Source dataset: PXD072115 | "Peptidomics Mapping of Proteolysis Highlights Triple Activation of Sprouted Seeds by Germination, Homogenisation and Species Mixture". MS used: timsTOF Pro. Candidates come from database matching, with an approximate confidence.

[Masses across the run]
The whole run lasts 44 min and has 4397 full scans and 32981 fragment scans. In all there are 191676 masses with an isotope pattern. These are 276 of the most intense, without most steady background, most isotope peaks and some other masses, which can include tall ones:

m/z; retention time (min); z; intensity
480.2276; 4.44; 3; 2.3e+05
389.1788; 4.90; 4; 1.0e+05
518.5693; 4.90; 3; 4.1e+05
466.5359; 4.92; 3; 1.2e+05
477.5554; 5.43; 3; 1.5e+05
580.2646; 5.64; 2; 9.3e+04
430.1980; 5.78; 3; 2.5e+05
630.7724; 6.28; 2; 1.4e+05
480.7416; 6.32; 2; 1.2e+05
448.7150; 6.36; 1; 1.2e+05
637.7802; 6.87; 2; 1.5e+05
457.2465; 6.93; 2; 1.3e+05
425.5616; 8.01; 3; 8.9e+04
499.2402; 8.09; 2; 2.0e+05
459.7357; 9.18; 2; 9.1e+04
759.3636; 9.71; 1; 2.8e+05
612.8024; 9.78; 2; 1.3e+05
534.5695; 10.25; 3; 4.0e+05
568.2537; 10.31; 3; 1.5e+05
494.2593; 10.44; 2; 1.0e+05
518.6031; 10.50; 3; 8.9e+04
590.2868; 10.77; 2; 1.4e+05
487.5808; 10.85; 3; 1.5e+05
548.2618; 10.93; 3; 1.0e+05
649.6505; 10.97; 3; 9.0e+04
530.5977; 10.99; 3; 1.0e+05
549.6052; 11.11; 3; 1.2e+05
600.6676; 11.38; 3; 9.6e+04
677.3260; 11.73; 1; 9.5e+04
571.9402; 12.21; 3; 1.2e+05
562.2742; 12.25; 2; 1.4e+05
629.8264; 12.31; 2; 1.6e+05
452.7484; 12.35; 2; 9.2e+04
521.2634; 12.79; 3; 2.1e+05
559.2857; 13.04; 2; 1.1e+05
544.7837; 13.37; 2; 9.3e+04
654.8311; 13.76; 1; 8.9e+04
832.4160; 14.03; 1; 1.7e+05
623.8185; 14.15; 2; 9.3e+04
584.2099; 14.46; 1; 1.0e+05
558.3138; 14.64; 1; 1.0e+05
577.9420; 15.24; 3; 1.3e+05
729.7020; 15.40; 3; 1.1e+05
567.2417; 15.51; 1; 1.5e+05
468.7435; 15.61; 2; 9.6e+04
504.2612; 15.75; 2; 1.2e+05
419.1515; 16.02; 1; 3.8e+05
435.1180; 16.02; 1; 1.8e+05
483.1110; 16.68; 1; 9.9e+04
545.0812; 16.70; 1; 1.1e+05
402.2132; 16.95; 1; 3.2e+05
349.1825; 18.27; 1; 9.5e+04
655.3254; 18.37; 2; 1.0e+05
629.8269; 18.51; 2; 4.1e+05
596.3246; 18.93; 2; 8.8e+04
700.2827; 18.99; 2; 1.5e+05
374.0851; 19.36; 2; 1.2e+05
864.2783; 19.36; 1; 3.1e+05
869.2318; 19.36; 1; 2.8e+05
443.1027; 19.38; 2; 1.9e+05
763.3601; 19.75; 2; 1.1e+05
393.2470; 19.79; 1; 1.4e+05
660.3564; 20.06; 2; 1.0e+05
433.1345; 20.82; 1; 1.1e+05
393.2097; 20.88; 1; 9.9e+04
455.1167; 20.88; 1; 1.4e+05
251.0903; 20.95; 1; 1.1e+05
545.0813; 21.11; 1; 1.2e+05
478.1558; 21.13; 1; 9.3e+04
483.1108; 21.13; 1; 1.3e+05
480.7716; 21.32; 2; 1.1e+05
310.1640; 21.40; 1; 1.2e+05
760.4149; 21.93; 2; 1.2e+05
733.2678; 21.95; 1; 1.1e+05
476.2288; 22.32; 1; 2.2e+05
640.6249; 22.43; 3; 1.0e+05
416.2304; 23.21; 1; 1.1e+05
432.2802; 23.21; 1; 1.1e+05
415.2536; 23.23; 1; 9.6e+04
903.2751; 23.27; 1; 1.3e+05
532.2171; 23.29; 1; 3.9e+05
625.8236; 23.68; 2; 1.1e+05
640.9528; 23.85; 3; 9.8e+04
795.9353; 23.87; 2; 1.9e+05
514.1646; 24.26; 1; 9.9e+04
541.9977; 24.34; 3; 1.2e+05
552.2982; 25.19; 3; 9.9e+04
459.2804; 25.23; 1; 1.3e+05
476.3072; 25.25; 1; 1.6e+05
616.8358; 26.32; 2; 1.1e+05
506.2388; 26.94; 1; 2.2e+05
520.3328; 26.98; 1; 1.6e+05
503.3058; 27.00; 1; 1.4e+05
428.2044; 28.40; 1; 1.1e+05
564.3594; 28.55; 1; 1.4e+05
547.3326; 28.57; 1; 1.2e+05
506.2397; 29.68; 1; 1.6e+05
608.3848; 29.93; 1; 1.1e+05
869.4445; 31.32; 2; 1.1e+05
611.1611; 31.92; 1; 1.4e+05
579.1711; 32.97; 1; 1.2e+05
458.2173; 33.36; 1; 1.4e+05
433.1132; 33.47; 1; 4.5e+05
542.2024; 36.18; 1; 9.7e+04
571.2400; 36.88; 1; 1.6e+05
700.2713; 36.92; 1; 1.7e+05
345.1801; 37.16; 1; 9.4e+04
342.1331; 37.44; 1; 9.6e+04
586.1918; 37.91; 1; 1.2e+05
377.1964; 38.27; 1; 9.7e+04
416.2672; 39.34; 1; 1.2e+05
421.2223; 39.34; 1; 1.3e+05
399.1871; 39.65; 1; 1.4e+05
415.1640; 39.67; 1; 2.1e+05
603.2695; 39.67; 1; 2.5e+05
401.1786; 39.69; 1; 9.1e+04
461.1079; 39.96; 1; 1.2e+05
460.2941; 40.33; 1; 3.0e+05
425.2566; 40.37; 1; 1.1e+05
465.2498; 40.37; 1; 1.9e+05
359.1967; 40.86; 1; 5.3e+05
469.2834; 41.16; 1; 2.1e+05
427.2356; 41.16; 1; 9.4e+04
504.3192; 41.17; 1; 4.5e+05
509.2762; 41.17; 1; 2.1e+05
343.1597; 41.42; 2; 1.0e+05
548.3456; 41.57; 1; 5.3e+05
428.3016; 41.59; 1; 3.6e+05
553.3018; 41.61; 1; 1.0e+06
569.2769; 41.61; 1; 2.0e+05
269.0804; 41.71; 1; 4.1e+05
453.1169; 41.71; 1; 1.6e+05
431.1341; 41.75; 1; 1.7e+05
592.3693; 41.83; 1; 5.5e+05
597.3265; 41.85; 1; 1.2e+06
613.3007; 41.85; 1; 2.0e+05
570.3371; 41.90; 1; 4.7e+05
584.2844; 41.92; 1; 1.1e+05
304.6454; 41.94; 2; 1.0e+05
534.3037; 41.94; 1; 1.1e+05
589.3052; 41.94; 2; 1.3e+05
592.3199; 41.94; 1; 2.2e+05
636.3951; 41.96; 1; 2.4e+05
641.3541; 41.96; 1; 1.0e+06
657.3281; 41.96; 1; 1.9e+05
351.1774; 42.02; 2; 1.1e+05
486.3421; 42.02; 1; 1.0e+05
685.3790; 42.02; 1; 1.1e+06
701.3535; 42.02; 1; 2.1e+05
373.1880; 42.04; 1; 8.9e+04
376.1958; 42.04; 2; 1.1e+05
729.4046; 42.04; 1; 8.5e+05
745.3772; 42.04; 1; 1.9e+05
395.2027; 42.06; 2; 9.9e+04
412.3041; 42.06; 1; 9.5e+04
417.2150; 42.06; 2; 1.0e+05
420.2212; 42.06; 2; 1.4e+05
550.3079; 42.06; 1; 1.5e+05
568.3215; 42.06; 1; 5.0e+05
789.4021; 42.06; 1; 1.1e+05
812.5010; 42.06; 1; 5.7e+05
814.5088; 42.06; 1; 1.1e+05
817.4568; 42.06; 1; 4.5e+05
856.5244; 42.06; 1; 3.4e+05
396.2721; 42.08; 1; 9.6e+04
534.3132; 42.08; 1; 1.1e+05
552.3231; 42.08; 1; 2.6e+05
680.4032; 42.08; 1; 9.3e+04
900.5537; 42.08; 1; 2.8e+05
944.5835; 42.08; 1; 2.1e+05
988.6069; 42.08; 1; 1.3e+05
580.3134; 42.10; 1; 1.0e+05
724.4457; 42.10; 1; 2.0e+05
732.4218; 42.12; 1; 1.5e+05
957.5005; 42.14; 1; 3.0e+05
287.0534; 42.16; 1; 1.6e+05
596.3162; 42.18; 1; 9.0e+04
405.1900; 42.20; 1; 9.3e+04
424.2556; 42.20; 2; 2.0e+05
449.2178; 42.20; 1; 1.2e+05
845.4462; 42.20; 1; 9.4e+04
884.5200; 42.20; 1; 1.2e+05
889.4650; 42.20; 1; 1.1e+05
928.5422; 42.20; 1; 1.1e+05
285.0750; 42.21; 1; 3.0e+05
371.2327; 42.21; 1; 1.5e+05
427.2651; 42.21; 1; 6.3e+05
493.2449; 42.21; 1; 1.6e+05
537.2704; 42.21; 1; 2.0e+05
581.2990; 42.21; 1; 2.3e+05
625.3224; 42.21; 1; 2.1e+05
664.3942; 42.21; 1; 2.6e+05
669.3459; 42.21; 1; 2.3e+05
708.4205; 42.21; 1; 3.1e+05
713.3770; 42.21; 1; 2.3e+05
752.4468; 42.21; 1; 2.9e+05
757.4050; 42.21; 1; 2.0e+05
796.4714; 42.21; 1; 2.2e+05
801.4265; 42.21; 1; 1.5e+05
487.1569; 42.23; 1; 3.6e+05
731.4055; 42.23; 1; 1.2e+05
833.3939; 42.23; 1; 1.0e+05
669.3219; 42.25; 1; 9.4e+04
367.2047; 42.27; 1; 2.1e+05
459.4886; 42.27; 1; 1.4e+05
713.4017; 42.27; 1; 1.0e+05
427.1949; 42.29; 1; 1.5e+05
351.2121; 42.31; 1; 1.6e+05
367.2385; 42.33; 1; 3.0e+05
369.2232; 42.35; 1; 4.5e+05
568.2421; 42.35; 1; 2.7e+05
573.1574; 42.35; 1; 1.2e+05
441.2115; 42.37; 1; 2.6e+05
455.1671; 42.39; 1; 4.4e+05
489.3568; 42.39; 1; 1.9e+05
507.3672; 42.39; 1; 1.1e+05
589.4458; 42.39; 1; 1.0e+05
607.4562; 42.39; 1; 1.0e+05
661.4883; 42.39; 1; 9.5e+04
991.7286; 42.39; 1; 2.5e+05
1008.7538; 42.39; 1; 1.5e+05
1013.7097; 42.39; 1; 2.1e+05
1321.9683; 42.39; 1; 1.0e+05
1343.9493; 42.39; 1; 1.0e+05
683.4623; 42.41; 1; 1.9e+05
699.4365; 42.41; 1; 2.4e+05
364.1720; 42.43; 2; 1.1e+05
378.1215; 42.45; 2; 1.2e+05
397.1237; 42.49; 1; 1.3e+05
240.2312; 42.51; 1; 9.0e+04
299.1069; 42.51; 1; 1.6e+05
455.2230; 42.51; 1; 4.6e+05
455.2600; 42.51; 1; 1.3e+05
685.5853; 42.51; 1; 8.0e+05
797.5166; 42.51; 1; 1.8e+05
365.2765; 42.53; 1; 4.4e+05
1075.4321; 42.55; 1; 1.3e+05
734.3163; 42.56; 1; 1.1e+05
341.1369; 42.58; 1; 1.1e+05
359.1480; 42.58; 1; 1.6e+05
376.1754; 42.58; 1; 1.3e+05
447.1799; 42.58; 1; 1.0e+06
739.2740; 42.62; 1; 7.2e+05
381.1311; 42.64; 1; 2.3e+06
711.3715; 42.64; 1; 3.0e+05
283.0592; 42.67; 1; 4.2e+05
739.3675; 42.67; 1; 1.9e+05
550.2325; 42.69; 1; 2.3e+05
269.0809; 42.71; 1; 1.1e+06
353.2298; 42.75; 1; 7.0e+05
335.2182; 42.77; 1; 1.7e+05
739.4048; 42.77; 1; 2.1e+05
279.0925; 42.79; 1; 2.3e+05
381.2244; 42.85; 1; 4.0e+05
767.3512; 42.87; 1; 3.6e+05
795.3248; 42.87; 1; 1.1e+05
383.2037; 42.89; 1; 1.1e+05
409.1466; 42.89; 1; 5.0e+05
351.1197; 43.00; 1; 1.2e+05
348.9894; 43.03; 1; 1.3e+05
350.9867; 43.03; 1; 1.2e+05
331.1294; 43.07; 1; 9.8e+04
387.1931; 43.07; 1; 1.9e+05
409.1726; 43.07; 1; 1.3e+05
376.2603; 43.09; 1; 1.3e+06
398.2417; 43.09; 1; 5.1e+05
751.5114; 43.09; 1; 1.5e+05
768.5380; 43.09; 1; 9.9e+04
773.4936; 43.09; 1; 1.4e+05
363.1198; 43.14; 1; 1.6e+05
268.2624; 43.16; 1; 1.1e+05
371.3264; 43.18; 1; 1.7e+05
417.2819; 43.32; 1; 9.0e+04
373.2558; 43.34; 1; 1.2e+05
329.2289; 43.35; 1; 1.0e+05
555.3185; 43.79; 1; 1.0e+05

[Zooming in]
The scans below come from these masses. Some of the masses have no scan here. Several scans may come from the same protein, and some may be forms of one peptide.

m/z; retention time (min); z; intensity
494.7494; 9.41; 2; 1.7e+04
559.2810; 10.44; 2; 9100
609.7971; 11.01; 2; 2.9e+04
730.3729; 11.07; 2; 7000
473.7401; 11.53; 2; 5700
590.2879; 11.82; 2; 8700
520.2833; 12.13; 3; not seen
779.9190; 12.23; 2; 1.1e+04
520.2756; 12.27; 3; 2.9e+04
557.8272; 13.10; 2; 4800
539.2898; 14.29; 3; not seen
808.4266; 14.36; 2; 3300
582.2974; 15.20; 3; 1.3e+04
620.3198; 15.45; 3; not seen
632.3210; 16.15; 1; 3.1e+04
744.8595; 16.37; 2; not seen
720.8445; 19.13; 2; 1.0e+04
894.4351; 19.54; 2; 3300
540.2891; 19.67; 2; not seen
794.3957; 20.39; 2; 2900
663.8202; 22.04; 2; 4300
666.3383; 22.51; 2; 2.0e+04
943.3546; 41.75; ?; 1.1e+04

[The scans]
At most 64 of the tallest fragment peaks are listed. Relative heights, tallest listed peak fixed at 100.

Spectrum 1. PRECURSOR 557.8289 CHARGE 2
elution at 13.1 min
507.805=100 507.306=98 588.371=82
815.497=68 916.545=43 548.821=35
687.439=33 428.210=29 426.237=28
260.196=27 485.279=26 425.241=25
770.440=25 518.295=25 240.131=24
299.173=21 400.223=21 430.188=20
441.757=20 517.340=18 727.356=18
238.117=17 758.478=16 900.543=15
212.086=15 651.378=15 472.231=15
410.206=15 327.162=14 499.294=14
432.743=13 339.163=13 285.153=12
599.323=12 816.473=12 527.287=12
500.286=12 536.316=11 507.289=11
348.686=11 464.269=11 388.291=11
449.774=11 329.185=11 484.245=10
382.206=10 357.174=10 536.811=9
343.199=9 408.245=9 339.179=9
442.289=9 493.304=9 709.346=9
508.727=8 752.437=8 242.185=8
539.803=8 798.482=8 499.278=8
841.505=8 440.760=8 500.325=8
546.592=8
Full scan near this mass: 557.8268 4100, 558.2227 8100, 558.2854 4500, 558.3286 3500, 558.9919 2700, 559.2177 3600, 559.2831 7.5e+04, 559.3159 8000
Suggested sequence: TPTGAVAEKLK (almost certain, 99%)
Peak assignments: y2-18 242.185 | y2 260.196 | internal GAVA 299.173 | b4-18 339.163 | b4 357.174 | y3 388.291 | y8^2 408.245 | b5-18 410.206 | internal PTGAV 426.237 | b5 428.210 | y9-18^2 449.774 | y10^2 507.306 | y10^2 M+1 507.805 | y4 517.340 | b6 527.287 | parent-18^2 548.821 | y5 588.371 | y6 687.439 | b8-18 709.346 | b8 727.356 | y7 758.478 | y8-17 798.482 | y8 815.497 | y9 916.545

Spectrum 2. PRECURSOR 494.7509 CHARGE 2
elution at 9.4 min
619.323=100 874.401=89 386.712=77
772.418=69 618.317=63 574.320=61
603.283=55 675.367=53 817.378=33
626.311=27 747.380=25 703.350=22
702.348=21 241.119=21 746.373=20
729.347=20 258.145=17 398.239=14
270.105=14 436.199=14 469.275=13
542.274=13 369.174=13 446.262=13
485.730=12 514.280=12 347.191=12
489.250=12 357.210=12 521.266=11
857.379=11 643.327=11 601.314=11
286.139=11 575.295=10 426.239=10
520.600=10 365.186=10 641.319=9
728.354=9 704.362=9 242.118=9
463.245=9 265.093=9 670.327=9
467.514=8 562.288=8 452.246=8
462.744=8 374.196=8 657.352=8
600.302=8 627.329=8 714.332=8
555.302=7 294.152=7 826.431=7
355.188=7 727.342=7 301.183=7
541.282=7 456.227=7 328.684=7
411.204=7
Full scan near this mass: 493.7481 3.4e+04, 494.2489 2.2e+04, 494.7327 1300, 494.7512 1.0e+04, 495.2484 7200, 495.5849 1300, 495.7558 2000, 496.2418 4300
Suggested sequence: DTPTGAVAEK (almost certain, 99%)
Peak assignments: y2-18 258.145 | a3 286.139 | y3 347.191 | y8^2 386.712 | y4 446.262 | y6 574.320 | y7-18 657.352 | y7 675.367 | y8 772.418

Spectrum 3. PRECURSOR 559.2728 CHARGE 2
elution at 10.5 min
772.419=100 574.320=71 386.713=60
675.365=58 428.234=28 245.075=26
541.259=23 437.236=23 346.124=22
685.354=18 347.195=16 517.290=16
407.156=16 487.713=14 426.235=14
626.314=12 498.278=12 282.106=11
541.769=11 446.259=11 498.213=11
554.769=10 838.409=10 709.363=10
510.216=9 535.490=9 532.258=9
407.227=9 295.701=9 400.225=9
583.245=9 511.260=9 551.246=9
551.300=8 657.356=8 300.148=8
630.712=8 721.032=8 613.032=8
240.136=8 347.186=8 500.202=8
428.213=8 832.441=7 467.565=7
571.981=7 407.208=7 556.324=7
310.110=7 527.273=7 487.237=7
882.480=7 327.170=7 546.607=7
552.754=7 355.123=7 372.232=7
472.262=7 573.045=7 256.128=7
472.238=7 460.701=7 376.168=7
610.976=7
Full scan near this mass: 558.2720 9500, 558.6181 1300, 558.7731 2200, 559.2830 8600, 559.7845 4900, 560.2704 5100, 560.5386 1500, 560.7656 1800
Compared with scan 2, this peptide measures about 129.04 Da heavier. Shared peaks include that scan's y3, y4, y6, y7, y8 and y8^2.
Suggested sequence: EDTPTGAVAEK (almost certain, 99%)
Peak assignments: b2 245.075 | internal PTG 256.128 | b3 346.124 | y3 347.195 | y8^2 386.713 | internal PTGAV 426.235 | y9-18^2 428.234 | y9^2 437.236 | y4 446.259 | y5 517.290 | y6 574.320 | y7-18 657.356 | y7 675.365 | y8 772.419

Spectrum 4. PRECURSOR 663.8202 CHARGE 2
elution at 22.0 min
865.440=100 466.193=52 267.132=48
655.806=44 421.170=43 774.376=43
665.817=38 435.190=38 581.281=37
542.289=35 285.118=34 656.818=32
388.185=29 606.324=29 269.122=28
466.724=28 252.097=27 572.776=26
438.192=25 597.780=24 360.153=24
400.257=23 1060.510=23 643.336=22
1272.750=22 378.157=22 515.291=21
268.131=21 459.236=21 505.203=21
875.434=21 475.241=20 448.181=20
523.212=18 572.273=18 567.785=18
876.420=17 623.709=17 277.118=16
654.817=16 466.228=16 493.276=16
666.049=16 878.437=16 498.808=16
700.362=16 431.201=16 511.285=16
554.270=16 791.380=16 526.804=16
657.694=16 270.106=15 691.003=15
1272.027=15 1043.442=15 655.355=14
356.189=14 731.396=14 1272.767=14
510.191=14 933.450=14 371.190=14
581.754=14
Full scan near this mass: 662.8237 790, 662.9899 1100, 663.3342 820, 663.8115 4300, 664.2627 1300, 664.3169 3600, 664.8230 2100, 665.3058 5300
Suggested sequence: LKASDQMTGQTF (almost certain, 99%)
Peak assignments: y2 267.132 | internal TGQT 388.185 | b4 400.257 | y4-17 435.190 | b9^2 466.724 | b5 515.291 | b11-18^2 572.273 | b11-17^2 572.776 | b11^2 581.281 | b6 643.336 | parent-18^2 654.817 | b7 774.376 | b8 875.434 | b10 1060.510

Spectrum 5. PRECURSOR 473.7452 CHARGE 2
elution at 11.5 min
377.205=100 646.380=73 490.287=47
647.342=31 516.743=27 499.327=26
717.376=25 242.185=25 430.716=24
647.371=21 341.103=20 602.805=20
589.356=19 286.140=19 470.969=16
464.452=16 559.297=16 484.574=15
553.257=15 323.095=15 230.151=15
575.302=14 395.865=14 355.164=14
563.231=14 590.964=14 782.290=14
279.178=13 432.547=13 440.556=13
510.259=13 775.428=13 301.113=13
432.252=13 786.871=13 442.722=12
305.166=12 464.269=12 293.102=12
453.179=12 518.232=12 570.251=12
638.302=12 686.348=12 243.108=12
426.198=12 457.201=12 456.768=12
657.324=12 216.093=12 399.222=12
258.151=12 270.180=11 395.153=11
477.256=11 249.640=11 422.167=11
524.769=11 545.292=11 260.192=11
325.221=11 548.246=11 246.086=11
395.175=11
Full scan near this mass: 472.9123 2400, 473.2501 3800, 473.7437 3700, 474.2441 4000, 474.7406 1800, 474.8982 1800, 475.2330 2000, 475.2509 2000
Suggested sequence: GNEGVIKTE (almost certain, 99%)
Peak assignments: internal GVI 270.180 | internal EGV 286.140 | b3 301.113 | b4-17 341.103 | y3 377.205 | internal EGVI 399.222 | b5 457.201 | y4 490.287 | b6-17 553.257 | y5 589.356 | y6 646.380 | y7 775.428

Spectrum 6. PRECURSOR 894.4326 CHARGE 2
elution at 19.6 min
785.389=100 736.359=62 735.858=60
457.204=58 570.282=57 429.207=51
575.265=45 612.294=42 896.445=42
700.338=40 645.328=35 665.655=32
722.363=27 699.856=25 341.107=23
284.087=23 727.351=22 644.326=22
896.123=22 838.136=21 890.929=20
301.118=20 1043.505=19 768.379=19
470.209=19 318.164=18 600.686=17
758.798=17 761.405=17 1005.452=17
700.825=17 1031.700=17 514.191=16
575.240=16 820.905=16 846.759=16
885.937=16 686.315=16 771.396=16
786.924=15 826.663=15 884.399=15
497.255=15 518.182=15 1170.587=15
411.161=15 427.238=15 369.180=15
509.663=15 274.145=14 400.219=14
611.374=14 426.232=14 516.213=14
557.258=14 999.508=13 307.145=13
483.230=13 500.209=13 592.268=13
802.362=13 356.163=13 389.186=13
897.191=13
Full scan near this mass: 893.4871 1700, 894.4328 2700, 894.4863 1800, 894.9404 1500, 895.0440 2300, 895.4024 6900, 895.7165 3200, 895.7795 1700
Suggested sequence: GNEGVIKTEDTPTGAVAE (almost certain, 99%)
Peak assignments: b3-17 284.087 | b3 301.118 | y3 318.164 | b4-17 341.107 | internal PTGAV 426.232 | a5 429.207 | b5 457.204 | b6 570.282 | b12-18^2 612.294 | y7 644.326 | b14^2 700.338 | y8-18 727.351 | b15^2 735.858 | b15^2 M+1 736.359 | b16^2 785.389 | b17^2 820.905 | parent-17^2 885.937 | b10 1043.505

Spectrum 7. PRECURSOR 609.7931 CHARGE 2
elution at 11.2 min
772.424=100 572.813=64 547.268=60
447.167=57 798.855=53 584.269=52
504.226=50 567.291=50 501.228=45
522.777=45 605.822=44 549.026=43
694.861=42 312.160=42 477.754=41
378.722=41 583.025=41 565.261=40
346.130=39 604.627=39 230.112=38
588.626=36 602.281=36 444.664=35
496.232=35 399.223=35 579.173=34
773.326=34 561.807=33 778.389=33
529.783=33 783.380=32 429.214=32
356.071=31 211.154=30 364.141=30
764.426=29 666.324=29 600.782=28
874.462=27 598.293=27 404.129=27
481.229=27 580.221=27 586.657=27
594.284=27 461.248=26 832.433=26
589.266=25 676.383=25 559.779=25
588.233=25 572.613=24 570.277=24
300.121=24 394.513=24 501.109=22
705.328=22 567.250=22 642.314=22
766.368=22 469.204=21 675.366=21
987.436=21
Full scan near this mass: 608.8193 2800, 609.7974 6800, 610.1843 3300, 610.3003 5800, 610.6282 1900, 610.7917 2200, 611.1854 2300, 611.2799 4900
Suggested sequence: TEDTPTGAVAEK (about even, 40%)
Peak assignments: b3 346.130 | b4 447.167 | parent-18^2 600.782 | y7 675.366 | y8 772.424 | b8 773.326

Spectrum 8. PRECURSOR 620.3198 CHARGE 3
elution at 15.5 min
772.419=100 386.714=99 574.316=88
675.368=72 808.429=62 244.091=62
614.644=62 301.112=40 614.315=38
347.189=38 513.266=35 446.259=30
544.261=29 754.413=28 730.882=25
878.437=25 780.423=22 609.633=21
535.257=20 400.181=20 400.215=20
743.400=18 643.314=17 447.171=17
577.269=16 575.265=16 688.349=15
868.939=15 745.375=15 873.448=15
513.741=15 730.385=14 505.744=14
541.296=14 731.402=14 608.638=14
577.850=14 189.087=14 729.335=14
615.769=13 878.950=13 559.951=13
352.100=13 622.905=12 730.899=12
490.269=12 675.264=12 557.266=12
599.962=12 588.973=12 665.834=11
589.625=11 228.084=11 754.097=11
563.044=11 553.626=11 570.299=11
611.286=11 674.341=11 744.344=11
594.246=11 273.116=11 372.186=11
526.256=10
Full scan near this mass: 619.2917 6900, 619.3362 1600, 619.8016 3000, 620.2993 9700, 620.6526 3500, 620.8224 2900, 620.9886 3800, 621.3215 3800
Compared with scan 3, the neutral mass is about 741.41 Da heavier. Shared peaks include that scan's y3, y4, y6, y7, y8 and y8^2.
Suggested sequence: NEGVIKTEDTPTGAVAEK (almost certain, 99%)
Peak assignments: b2 244.091 | a3 273.116 | b3 301.112 | y3 347.189 | a4 372.186 | y8^2 386.714 | b4 400.181 | y4 446.259 | internal TEDT 447.171 | b5 513.266 | b10-18^2 535.257 | b10^2 544.261 | y6 574.316 | parent-18^3 614.315 | parent-17^3 614.644 | b12^2 643.314 | y7 675.368 | y14^2 730.385 | y14^2 M+1 730.882 | y8-18 754.413 | y8 772.419 | y16^2 808.429

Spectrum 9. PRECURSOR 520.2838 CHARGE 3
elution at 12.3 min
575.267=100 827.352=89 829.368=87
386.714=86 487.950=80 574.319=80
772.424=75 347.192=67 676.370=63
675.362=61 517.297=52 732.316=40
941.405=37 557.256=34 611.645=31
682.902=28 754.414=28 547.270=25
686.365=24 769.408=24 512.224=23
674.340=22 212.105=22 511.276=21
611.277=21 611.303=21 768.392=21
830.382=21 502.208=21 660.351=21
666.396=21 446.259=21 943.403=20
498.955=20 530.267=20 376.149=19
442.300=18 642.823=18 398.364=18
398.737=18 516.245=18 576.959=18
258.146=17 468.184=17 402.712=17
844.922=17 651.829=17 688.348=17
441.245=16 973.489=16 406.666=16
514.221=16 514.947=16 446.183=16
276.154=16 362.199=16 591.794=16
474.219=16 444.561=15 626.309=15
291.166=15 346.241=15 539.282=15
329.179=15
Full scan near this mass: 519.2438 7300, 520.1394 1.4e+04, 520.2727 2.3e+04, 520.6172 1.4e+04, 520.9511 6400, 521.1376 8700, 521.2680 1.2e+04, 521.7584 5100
Compared with scan 8, this peptide measures about 300.11 Da lighter. The peaks in common include that scan's y3, y4, y6, y7, y8 and y8^2.
Suggested sequence: VIKTEDTPTGAVAEK (almost certain, 99%)
Peak assignments: y2-18 258.146 | y2 276.154 | y3-18 329.179 | y3 347.192 | y8^2 386.714 | b4 442.300 | y4 446.259 | internal KTED 474.219 | y5 517.297 | y6 574.319 | y7 675.362 | b6 686.365 | y8-18 754.414 | b7-18 769.408 | y8 772.424

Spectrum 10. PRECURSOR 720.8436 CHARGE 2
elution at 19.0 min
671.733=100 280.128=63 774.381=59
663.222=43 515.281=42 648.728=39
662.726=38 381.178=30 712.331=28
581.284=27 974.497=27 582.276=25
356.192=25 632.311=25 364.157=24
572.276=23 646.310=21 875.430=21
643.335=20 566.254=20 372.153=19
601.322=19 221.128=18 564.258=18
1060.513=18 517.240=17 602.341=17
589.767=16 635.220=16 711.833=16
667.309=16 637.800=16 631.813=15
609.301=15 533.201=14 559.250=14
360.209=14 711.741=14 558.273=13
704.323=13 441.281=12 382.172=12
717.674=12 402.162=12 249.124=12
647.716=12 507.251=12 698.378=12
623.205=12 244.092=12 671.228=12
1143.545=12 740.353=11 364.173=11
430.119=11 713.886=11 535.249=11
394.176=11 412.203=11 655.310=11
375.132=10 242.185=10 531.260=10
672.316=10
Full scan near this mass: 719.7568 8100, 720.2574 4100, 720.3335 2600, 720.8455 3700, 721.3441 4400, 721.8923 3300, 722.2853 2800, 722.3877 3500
Relative to scan 4, this peptide measures about 114.05 Da heavier. The peaks in common include scan 4's b5, b6, b7, b8, b10 and b11^2. Moved by the same mass: scan 4's y2 to 381.178 (y3 here).
Suggested sequence: LKASDQMTGQTFN (almost certain, 99%)
Peak assignments: b2 242.185 | y2 280.128 | y3-17 364.157 | internal DQM 375.132 | y3 381.178 | internal ASDQ 402.162 | b5 515.281 | y5 566.254 | b11-18^2 572.276 | b11^2 581.284 | b6 643.335 | b12-17^2 646.310 | y6 667.309 | parent-18^2 711.833 | parent-17^2 712.331 | b7 774.381 | b8 875.430 | b10 1060.513 | b11-18 1143.545

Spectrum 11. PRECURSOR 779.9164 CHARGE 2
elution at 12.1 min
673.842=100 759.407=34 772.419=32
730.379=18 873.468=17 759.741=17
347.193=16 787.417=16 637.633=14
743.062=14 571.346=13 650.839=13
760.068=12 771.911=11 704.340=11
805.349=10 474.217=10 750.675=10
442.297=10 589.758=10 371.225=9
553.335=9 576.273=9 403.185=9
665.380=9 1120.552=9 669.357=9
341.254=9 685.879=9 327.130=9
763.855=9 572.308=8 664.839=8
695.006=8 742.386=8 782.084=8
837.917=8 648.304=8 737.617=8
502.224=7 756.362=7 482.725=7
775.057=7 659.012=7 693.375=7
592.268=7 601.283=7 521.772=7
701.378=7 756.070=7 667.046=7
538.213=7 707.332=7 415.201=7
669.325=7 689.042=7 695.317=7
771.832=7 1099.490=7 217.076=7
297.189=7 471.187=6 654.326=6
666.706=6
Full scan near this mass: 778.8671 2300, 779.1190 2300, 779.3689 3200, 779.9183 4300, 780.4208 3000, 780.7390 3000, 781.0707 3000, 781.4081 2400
The same neutral mass as scan 9, at another charge and at about the same time. The peaks in common include that scan's b4, y3 and y8.
Suggested sequence: VIKTEDTPTGAVAEK (almost certain, 99%)
Peak assignments: b3 341.254 | y3 347.193 | b4 442.297 | internal KTED 474.217 | b10^2 521.772 | b5-18 553.335 | b5 571.346 | y12-17^2 601.283 | y13-18^2 664.839 | b6-17 669.357 | y13^2 673.842 | y14^2 730.379 | y8 772.419 | b7 787.417 | y9 873.468

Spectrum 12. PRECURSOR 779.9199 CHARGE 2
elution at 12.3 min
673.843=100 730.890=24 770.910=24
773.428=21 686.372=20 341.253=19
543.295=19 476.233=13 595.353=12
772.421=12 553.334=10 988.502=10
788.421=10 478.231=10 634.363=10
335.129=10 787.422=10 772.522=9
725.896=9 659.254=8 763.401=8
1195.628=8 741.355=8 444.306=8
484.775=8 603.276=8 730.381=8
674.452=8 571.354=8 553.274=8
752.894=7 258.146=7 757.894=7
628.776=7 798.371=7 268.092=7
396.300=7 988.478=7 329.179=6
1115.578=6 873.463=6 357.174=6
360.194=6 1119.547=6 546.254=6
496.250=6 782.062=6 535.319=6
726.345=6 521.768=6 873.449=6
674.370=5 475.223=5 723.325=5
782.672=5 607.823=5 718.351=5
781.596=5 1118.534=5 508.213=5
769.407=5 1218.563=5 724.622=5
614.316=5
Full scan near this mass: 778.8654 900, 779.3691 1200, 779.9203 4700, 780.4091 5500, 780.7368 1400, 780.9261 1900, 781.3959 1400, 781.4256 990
The same precursor as scan 11 and at about the same time. Shared peaks include that scan's b3, b5, b7, b10^2, y8, y9, y13^2 and y14^2.
Suggested sequence: VIKTEDTPTGAVAEK (almost certain, 99%)
Peak assignments: y2-18 258.146 | y3-18 329.179 | b3 341.253 | internal TPTG 357.174 | b10^2 521.768 | b5-18 553.334 | b5 571.354 | y13^2 673.843 | b6 686.372 | y14^2 730.381 | b7-18 769.407 | parent-18^2 770.910 | y8 772.421 | b7 787.422 | b7 M+1 788.421 | y9 873.463 | y10 988.502 | b12-17 1195.628 | y12 1218.563

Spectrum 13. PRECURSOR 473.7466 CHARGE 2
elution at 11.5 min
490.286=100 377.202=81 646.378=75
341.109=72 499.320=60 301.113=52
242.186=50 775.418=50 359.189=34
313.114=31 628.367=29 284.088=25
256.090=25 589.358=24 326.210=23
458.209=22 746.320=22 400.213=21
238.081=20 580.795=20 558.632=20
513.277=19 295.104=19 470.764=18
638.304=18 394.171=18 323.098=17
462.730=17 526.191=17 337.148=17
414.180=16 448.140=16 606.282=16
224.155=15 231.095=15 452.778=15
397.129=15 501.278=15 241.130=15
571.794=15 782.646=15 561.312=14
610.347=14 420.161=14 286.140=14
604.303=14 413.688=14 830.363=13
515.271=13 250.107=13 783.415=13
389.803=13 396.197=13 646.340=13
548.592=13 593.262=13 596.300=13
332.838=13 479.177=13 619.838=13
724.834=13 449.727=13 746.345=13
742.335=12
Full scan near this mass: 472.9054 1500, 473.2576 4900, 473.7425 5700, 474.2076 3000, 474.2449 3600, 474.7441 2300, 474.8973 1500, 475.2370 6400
The same precursor as scan 5 and at about the same time. Shared peaks include scan 5's b3, y3, y4, y5, y6 and y7.
Suggested sequence: GNEGVIKTE (almost certain, 99%)
Peak assignments: y2-18 231.095 | b3-17 284.088 | internal EGV 286.140 | b3 301.113 | b4-17 341.109 | y3-18 359.189 | y3 377.202 | b8^2 400.213 | y4 490.286 | y5 589.358 | y6-18 628.367 | y6 646.378 | y7 775.418

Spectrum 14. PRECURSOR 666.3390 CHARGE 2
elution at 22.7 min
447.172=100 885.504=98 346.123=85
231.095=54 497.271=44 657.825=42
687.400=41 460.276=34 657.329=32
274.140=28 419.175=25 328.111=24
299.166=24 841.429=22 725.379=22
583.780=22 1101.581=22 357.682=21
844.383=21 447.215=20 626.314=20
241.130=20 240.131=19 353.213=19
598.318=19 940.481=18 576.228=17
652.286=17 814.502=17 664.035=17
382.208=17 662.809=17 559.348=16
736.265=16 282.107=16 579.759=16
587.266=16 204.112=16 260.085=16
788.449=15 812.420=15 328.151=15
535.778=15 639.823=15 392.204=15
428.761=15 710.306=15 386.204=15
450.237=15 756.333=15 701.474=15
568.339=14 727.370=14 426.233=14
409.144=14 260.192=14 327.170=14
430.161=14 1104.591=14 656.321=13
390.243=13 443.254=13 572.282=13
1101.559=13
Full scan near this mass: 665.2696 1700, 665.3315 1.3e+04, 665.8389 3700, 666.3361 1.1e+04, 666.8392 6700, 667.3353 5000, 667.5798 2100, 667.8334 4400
Suggested sequence: TEDTPTGAVAEKL (almost certain, 99%)
Peak assignments: b2 231.095 | y2 260.192 | b3-18 328.111 | b3 346.123 | a4 419.175 | internal PTGAV 426.233 | y9^2 443.254 | b4 447.172 | y4 460.276 | internal PTGAVA 497.271 | y5 559.348 | parent-18^2 657.329 | parent-17^2 657.825 | y7 687.400 | y8 788.449 | y9 885.504 | y11 1101.581

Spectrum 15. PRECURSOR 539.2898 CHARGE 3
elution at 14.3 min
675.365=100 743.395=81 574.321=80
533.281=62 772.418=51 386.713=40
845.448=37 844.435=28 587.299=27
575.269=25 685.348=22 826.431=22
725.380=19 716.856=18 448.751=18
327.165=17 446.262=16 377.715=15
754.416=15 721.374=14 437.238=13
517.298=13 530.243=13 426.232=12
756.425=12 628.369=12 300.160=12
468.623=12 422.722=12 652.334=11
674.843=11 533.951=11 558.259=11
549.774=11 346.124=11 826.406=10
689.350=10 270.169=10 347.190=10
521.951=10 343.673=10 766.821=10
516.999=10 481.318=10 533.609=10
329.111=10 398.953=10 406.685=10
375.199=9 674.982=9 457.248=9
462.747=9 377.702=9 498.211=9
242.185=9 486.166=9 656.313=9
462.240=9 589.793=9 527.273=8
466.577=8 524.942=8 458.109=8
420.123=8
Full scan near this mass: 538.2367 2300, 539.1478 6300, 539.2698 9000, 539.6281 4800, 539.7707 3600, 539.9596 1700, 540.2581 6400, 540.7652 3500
Relative to scan 9, the neutral mass is about 57.02 Da heavier. Recurring here: scan 9's y3, y4, y5, y6, y7, y8 and y8^2. Shifted by that mass: that scan's b6 to 743.395 (b7 here).
Suggested sequence: GVIKTEDTPTGAVAEK (almost certain, 99%)
Peak assignments: a3 242.185 | internal PTGA 327.165 | internal TED 346.124 | y3 347.190 | y8-18^2 377.715 | y8^2 386.713 | b8^2 422.722 | internal PTGAV 426.232 | y9^2 437.238 | y4 446.262 | b9-18^2 462.240 | b5-18 481.318 | y5 517.298 | parent-18^3 533.281 | parent-17^3 533.609 | y6 574.321 | b6 628.369 | y7 675.365 | y14-18^2 721.374 | b7-18 725.380 | b7 743.395 | y8-18 754.416 | y8 772.418 | b8-18 826.431 | b8 844.435

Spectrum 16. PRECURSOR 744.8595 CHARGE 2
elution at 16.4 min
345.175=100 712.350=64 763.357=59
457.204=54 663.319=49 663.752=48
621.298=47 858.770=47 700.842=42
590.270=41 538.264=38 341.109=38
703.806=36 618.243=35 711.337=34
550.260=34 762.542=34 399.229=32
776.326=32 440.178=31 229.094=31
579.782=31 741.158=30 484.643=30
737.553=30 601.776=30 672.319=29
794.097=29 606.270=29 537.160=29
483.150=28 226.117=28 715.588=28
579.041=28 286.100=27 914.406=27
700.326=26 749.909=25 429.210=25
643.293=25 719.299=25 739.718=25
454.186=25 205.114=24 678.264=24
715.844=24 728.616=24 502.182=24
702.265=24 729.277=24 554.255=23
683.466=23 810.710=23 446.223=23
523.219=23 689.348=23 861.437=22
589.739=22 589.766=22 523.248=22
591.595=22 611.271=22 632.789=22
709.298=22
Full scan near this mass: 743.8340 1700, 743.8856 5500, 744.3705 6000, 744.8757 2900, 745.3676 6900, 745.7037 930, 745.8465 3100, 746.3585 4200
Suggested sequence: GNEGVIKTEDTPTGA (about even, 40%)
Peak assignments: b4-17 341.109 | y4 345.175 | a5 429.210 | b5-17 440.178 | y5 446.223 | b5 457.204 | b12^2 621.298 | b13-17^2 663.319 | b14^2 700.326

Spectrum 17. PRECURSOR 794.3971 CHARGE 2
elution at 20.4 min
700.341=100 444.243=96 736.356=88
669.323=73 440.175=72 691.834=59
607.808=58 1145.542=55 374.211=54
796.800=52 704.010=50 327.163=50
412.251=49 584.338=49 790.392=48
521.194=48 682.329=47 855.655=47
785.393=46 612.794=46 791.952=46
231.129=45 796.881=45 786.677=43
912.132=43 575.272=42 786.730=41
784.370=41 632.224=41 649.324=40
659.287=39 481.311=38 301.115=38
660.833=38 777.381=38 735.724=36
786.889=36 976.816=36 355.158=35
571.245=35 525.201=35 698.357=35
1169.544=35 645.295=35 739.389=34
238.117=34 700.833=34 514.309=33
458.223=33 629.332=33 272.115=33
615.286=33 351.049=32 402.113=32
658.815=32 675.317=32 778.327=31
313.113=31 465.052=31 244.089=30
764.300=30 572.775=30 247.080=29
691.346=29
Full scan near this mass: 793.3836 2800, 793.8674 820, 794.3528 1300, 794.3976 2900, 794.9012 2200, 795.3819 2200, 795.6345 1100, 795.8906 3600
Suggested sequence: none found

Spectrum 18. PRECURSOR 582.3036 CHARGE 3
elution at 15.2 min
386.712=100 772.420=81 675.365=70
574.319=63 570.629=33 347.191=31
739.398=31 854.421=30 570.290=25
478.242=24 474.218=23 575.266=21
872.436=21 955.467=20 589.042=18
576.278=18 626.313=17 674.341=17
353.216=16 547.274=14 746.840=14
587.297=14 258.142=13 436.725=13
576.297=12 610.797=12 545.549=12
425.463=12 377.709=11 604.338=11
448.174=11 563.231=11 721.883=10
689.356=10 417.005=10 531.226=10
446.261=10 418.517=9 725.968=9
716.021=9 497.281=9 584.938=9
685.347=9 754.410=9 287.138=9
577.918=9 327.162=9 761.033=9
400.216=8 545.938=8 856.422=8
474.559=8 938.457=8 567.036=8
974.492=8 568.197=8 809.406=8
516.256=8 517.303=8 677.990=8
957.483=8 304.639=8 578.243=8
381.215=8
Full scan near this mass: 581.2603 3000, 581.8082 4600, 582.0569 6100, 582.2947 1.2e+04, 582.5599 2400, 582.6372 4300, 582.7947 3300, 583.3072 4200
Relative to scan 8, this peptide measures about 114.05 Da lighter. Recurring here: scan 8's y3, y4, y6, y7, y8 and y8^2.
Suggested sequence: EGVIKTEDTPTGAVAEK (highly likely, 90%)
Peak assignments: a3 258.142 | y3 347.191 | y8-18^2 377.709 | b4-18 381.215 | y8^2 386.712 | b8^2 436.725 | y4 446.261 | internal KTED 474.218 | b9-18^2 478.242 | y5 517.303 | y6 574.319 | parent-18^3 576.297 | y7 675.365 | y14-17^2 721.883 | b7-18 739.398 | y8-18 754.410 | y8 772.420 | b8-18 854.421 | b8 872.436 | b9-18 955.467

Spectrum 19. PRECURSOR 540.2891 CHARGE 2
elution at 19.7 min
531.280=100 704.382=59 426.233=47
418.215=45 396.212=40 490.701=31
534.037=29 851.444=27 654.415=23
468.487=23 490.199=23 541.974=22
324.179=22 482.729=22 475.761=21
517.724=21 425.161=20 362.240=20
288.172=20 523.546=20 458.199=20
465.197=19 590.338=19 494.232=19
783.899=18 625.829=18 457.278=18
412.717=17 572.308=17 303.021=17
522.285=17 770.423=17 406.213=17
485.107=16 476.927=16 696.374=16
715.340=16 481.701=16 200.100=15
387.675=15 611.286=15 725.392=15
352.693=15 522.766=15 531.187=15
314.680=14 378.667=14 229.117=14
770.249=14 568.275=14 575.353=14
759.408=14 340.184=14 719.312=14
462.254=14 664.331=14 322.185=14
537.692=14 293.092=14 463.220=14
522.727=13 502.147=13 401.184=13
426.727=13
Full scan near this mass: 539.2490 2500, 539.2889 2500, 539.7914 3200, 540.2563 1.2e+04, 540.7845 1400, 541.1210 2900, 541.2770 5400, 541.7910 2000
Suggested sequence: EVFGGKTWR (highly likely, 90%)
Peak assignments: b2 229.117 | y5^2 324.179 | y6^2 352.693 | y7^2 426.233 | y8^2 475.761 | parent-18^2 531.280 | y4 590.338 | y6 704.382 | y7 851.444

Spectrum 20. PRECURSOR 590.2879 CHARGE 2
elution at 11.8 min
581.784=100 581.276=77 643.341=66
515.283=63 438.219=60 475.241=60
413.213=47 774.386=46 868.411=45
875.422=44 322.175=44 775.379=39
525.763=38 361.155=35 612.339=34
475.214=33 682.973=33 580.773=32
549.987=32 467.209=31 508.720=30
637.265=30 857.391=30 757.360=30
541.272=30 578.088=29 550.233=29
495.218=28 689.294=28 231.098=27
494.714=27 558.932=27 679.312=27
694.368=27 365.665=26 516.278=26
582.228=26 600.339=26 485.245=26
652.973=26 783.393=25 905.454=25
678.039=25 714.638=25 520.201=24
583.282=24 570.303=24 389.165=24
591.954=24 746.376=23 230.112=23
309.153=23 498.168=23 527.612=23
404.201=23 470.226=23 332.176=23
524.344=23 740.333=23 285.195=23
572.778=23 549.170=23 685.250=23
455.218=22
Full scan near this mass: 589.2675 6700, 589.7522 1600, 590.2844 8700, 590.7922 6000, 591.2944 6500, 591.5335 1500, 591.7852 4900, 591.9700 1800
Compared with scan 4, this peptide measures about 147.06 Da lighter. Shared peaks include that scan's b5, b6, b7 and b8.
Suggested sequence: LKASDQMTGQT (about even, 60%)
Peak assignments: y2-18 230.112 | y2-17 231.098 | b6^2 322.175 | internal QMT 361.155 | y4-17 389.165 | b8^2 438.219 | b5 515.283 | b6 643.341 | b7-17 757.360 | b7 774.386 | b8 875.422

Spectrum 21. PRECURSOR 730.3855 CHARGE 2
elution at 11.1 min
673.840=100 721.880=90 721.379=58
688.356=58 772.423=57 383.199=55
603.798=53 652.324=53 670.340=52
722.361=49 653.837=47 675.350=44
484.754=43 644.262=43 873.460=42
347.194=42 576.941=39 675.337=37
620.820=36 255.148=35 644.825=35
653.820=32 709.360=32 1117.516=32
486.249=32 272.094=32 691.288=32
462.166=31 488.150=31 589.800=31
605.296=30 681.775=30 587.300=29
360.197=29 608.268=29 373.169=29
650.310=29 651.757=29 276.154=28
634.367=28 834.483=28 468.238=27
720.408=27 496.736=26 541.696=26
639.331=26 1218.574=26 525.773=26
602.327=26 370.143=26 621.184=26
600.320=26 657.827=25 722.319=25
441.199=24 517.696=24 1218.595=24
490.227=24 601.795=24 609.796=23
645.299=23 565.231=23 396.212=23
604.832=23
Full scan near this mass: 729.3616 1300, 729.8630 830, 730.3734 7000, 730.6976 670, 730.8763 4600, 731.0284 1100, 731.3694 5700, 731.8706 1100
Relative to scan 11, the neutral mass is about 99.06 Da lighter. The peaks in common include scan 11's y3, y8, y9 and y13^2. Moved by the same mass: that scan's b7 to 688.356 (b6 here).
Suggested sequence: IKTEDTPTGAVAEK (almost certain, 99%)
Peak assignments: y2 276.154 | y3 347.194 | b5 587.300 | y12^2 609.796 | b6-18 670.340 | y13^2 673.840 | b6 688.356 | parent-18^2 721.379 | parent-17^2 721.880 | y8 772.423 | y9 873.460 | y11 1117.516 | y12 1218.595

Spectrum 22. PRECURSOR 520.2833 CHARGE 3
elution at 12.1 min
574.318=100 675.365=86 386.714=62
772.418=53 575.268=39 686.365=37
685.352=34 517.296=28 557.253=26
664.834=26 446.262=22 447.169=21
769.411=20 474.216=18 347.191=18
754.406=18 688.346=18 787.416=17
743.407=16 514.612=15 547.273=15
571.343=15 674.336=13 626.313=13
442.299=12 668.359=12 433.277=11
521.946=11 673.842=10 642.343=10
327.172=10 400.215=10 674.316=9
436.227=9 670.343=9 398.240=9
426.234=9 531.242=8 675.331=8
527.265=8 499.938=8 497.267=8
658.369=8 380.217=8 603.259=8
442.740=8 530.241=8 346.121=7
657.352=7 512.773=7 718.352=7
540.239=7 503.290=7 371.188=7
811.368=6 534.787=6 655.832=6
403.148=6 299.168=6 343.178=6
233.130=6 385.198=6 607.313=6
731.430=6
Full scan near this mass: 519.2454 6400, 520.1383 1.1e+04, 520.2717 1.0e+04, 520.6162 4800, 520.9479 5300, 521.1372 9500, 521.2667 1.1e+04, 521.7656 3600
Same precursor as scan 9 and at about the same time. The peaks in common include scan 9's b6, y3, y4, y5, y6, y7, y8 and y8^2.
Suggested sequence: VIKTEDTPTGAVAEK (almost certain, 99%)
Peak assignments: internal GAVA 299.168 | internal TED 346.121 | y3 347.191 | y8^2 386.714 | internal PTGAV 426.234 | b4 442.299 | b8^2 442.740 | y4 446.262 | internal TEDT 447.169 | internal KTED 474.216 | internal PTGAVA 497.267 | b10-18^2 512.773 | y5 517.296 | b5 571.343 | y6 574.318 | b13^2 642.343 | y7-18 657.352 | y13-18^2 664.834 | b6-18 668.359 | y13^2 673.842 | y7 675.365 | b6 686.365 | y8-18 754.406 | b7-18 769.411 | y8 772.418 | b7 787.416

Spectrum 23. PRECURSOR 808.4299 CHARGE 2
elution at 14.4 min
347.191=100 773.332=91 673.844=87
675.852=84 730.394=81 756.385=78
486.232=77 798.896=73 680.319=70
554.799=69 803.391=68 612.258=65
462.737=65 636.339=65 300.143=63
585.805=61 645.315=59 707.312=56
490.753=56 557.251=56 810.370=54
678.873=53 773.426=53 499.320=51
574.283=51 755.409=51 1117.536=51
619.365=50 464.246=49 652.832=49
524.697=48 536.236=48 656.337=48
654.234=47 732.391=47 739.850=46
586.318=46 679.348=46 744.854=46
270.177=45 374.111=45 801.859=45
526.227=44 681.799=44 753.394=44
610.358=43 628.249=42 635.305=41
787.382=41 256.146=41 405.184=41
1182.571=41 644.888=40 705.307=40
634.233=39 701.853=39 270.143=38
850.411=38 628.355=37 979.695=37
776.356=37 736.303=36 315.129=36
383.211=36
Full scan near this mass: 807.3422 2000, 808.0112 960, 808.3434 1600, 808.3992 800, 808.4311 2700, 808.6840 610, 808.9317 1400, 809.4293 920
Suggested sequence: unidentified

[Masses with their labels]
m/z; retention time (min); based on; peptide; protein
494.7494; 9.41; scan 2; DTPTGAVAEK; Late embryogenesis abundant protein At3g53040-like (A0A1S2Y0W2)
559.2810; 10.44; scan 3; EDTPTGAVAEK; Late embryogenesis abundant protein At3g53040-like (A0A1S2Y0W2)
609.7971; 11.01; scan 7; TEDTPTGAVAEK (only a guess); Late embryogenesis abundant protein At3g53040-like (A0A1S2Y0W2), if the peptide is right
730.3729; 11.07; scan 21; IKTEDTPTGAVAEK; Late embryogenesis abundant protein At3g53040-like (A0A1S2Y0W2)
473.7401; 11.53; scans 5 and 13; GNEGVIKTE; Late embryogenesis abundant protein At3g53040-like (A0A1S2Y0W2)
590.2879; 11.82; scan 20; LKASDQMTGQT (uncertain); Late embryogenesis abundant protein At3g53040-like (A0A1S2Y0W2), if the peptide is right
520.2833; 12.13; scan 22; VIKTEDTPTGAVAEK; Late embryogenesis abundant protein At3g53040-like (A0A1S2Y0W2)
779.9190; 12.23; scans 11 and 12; VIKTEDTPTGAVAEK; Late embryogenesis abundant protein At3g53040-like (A0A1S2Y0W2)
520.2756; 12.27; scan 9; VIKTEDTPTGAVAEK; Late embryogenesis abundant protein At3g53040-like (A0A1S2Y0W2)
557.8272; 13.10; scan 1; TPTGAVAEKLK; Late embryogenesis abundant protein At3g53040-like (A0A1S2Y0W2)
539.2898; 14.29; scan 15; GVIKTEDTPTGAVAEK; Late embryogenesis abundant protein At3g53040-like (A0A1S2Y0W2)
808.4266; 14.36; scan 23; not assigned; -
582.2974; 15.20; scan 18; EGVIKTEDTPTGAVAEK; Late embryogenesis abundant protein At3g53040-like (A0A1S2Y0W2)
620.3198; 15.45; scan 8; NEGVIKTEDTPTGAVAEK; Late embryogenesis abundant protein At3g53040-like (A0A1S2Y0W2)
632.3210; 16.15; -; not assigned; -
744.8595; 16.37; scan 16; GNEGVIKTEDTPTGA (only a guess); Late embryogenesis abundant protein At3g53040-like (A0A1S2Y0W2), if the peptide is right
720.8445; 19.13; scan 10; LKASDQMTGQTFN; Late embryogenesis abundant protein At3g53040-like (A0A1S2Y0W2)
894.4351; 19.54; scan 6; GNEGVIKTEDTPTGAVAE; Late embryogenesis abundant protein At3g53040-like (A0A1S2Y0W2)
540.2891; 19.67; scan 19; EVFGGKTWR; Late embryogenesis abundant protein At3g53040-like (A0A1S2Y0W2)
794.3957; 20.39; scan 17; not assigned; -
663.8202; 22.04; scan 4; LKASDQMTGQTF; Late embryogenesis abundant protein At3g53040-like (A0A1S2Y0W2)
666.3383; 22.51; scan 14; TEDTPTGAVAEKL; Late embryogenesis abundant protein At3g53040-like (A0A1S2Y0W2)
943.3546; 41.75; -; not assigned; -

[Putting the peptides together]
- Scans 1, 2, 3, 4, 5, 6, 8, 9, 10, 11, 12, 13, 14, 15, 18, 19, 21 and 22: 14 peptides of Late embryogenesis abundant protein At3g53040-like (LOC101494467, A0A1S2Y0W2). These scans cover residues 224-232 and 234-265 of its 285 residues. Scans 7, 16 and 20 may belong here too.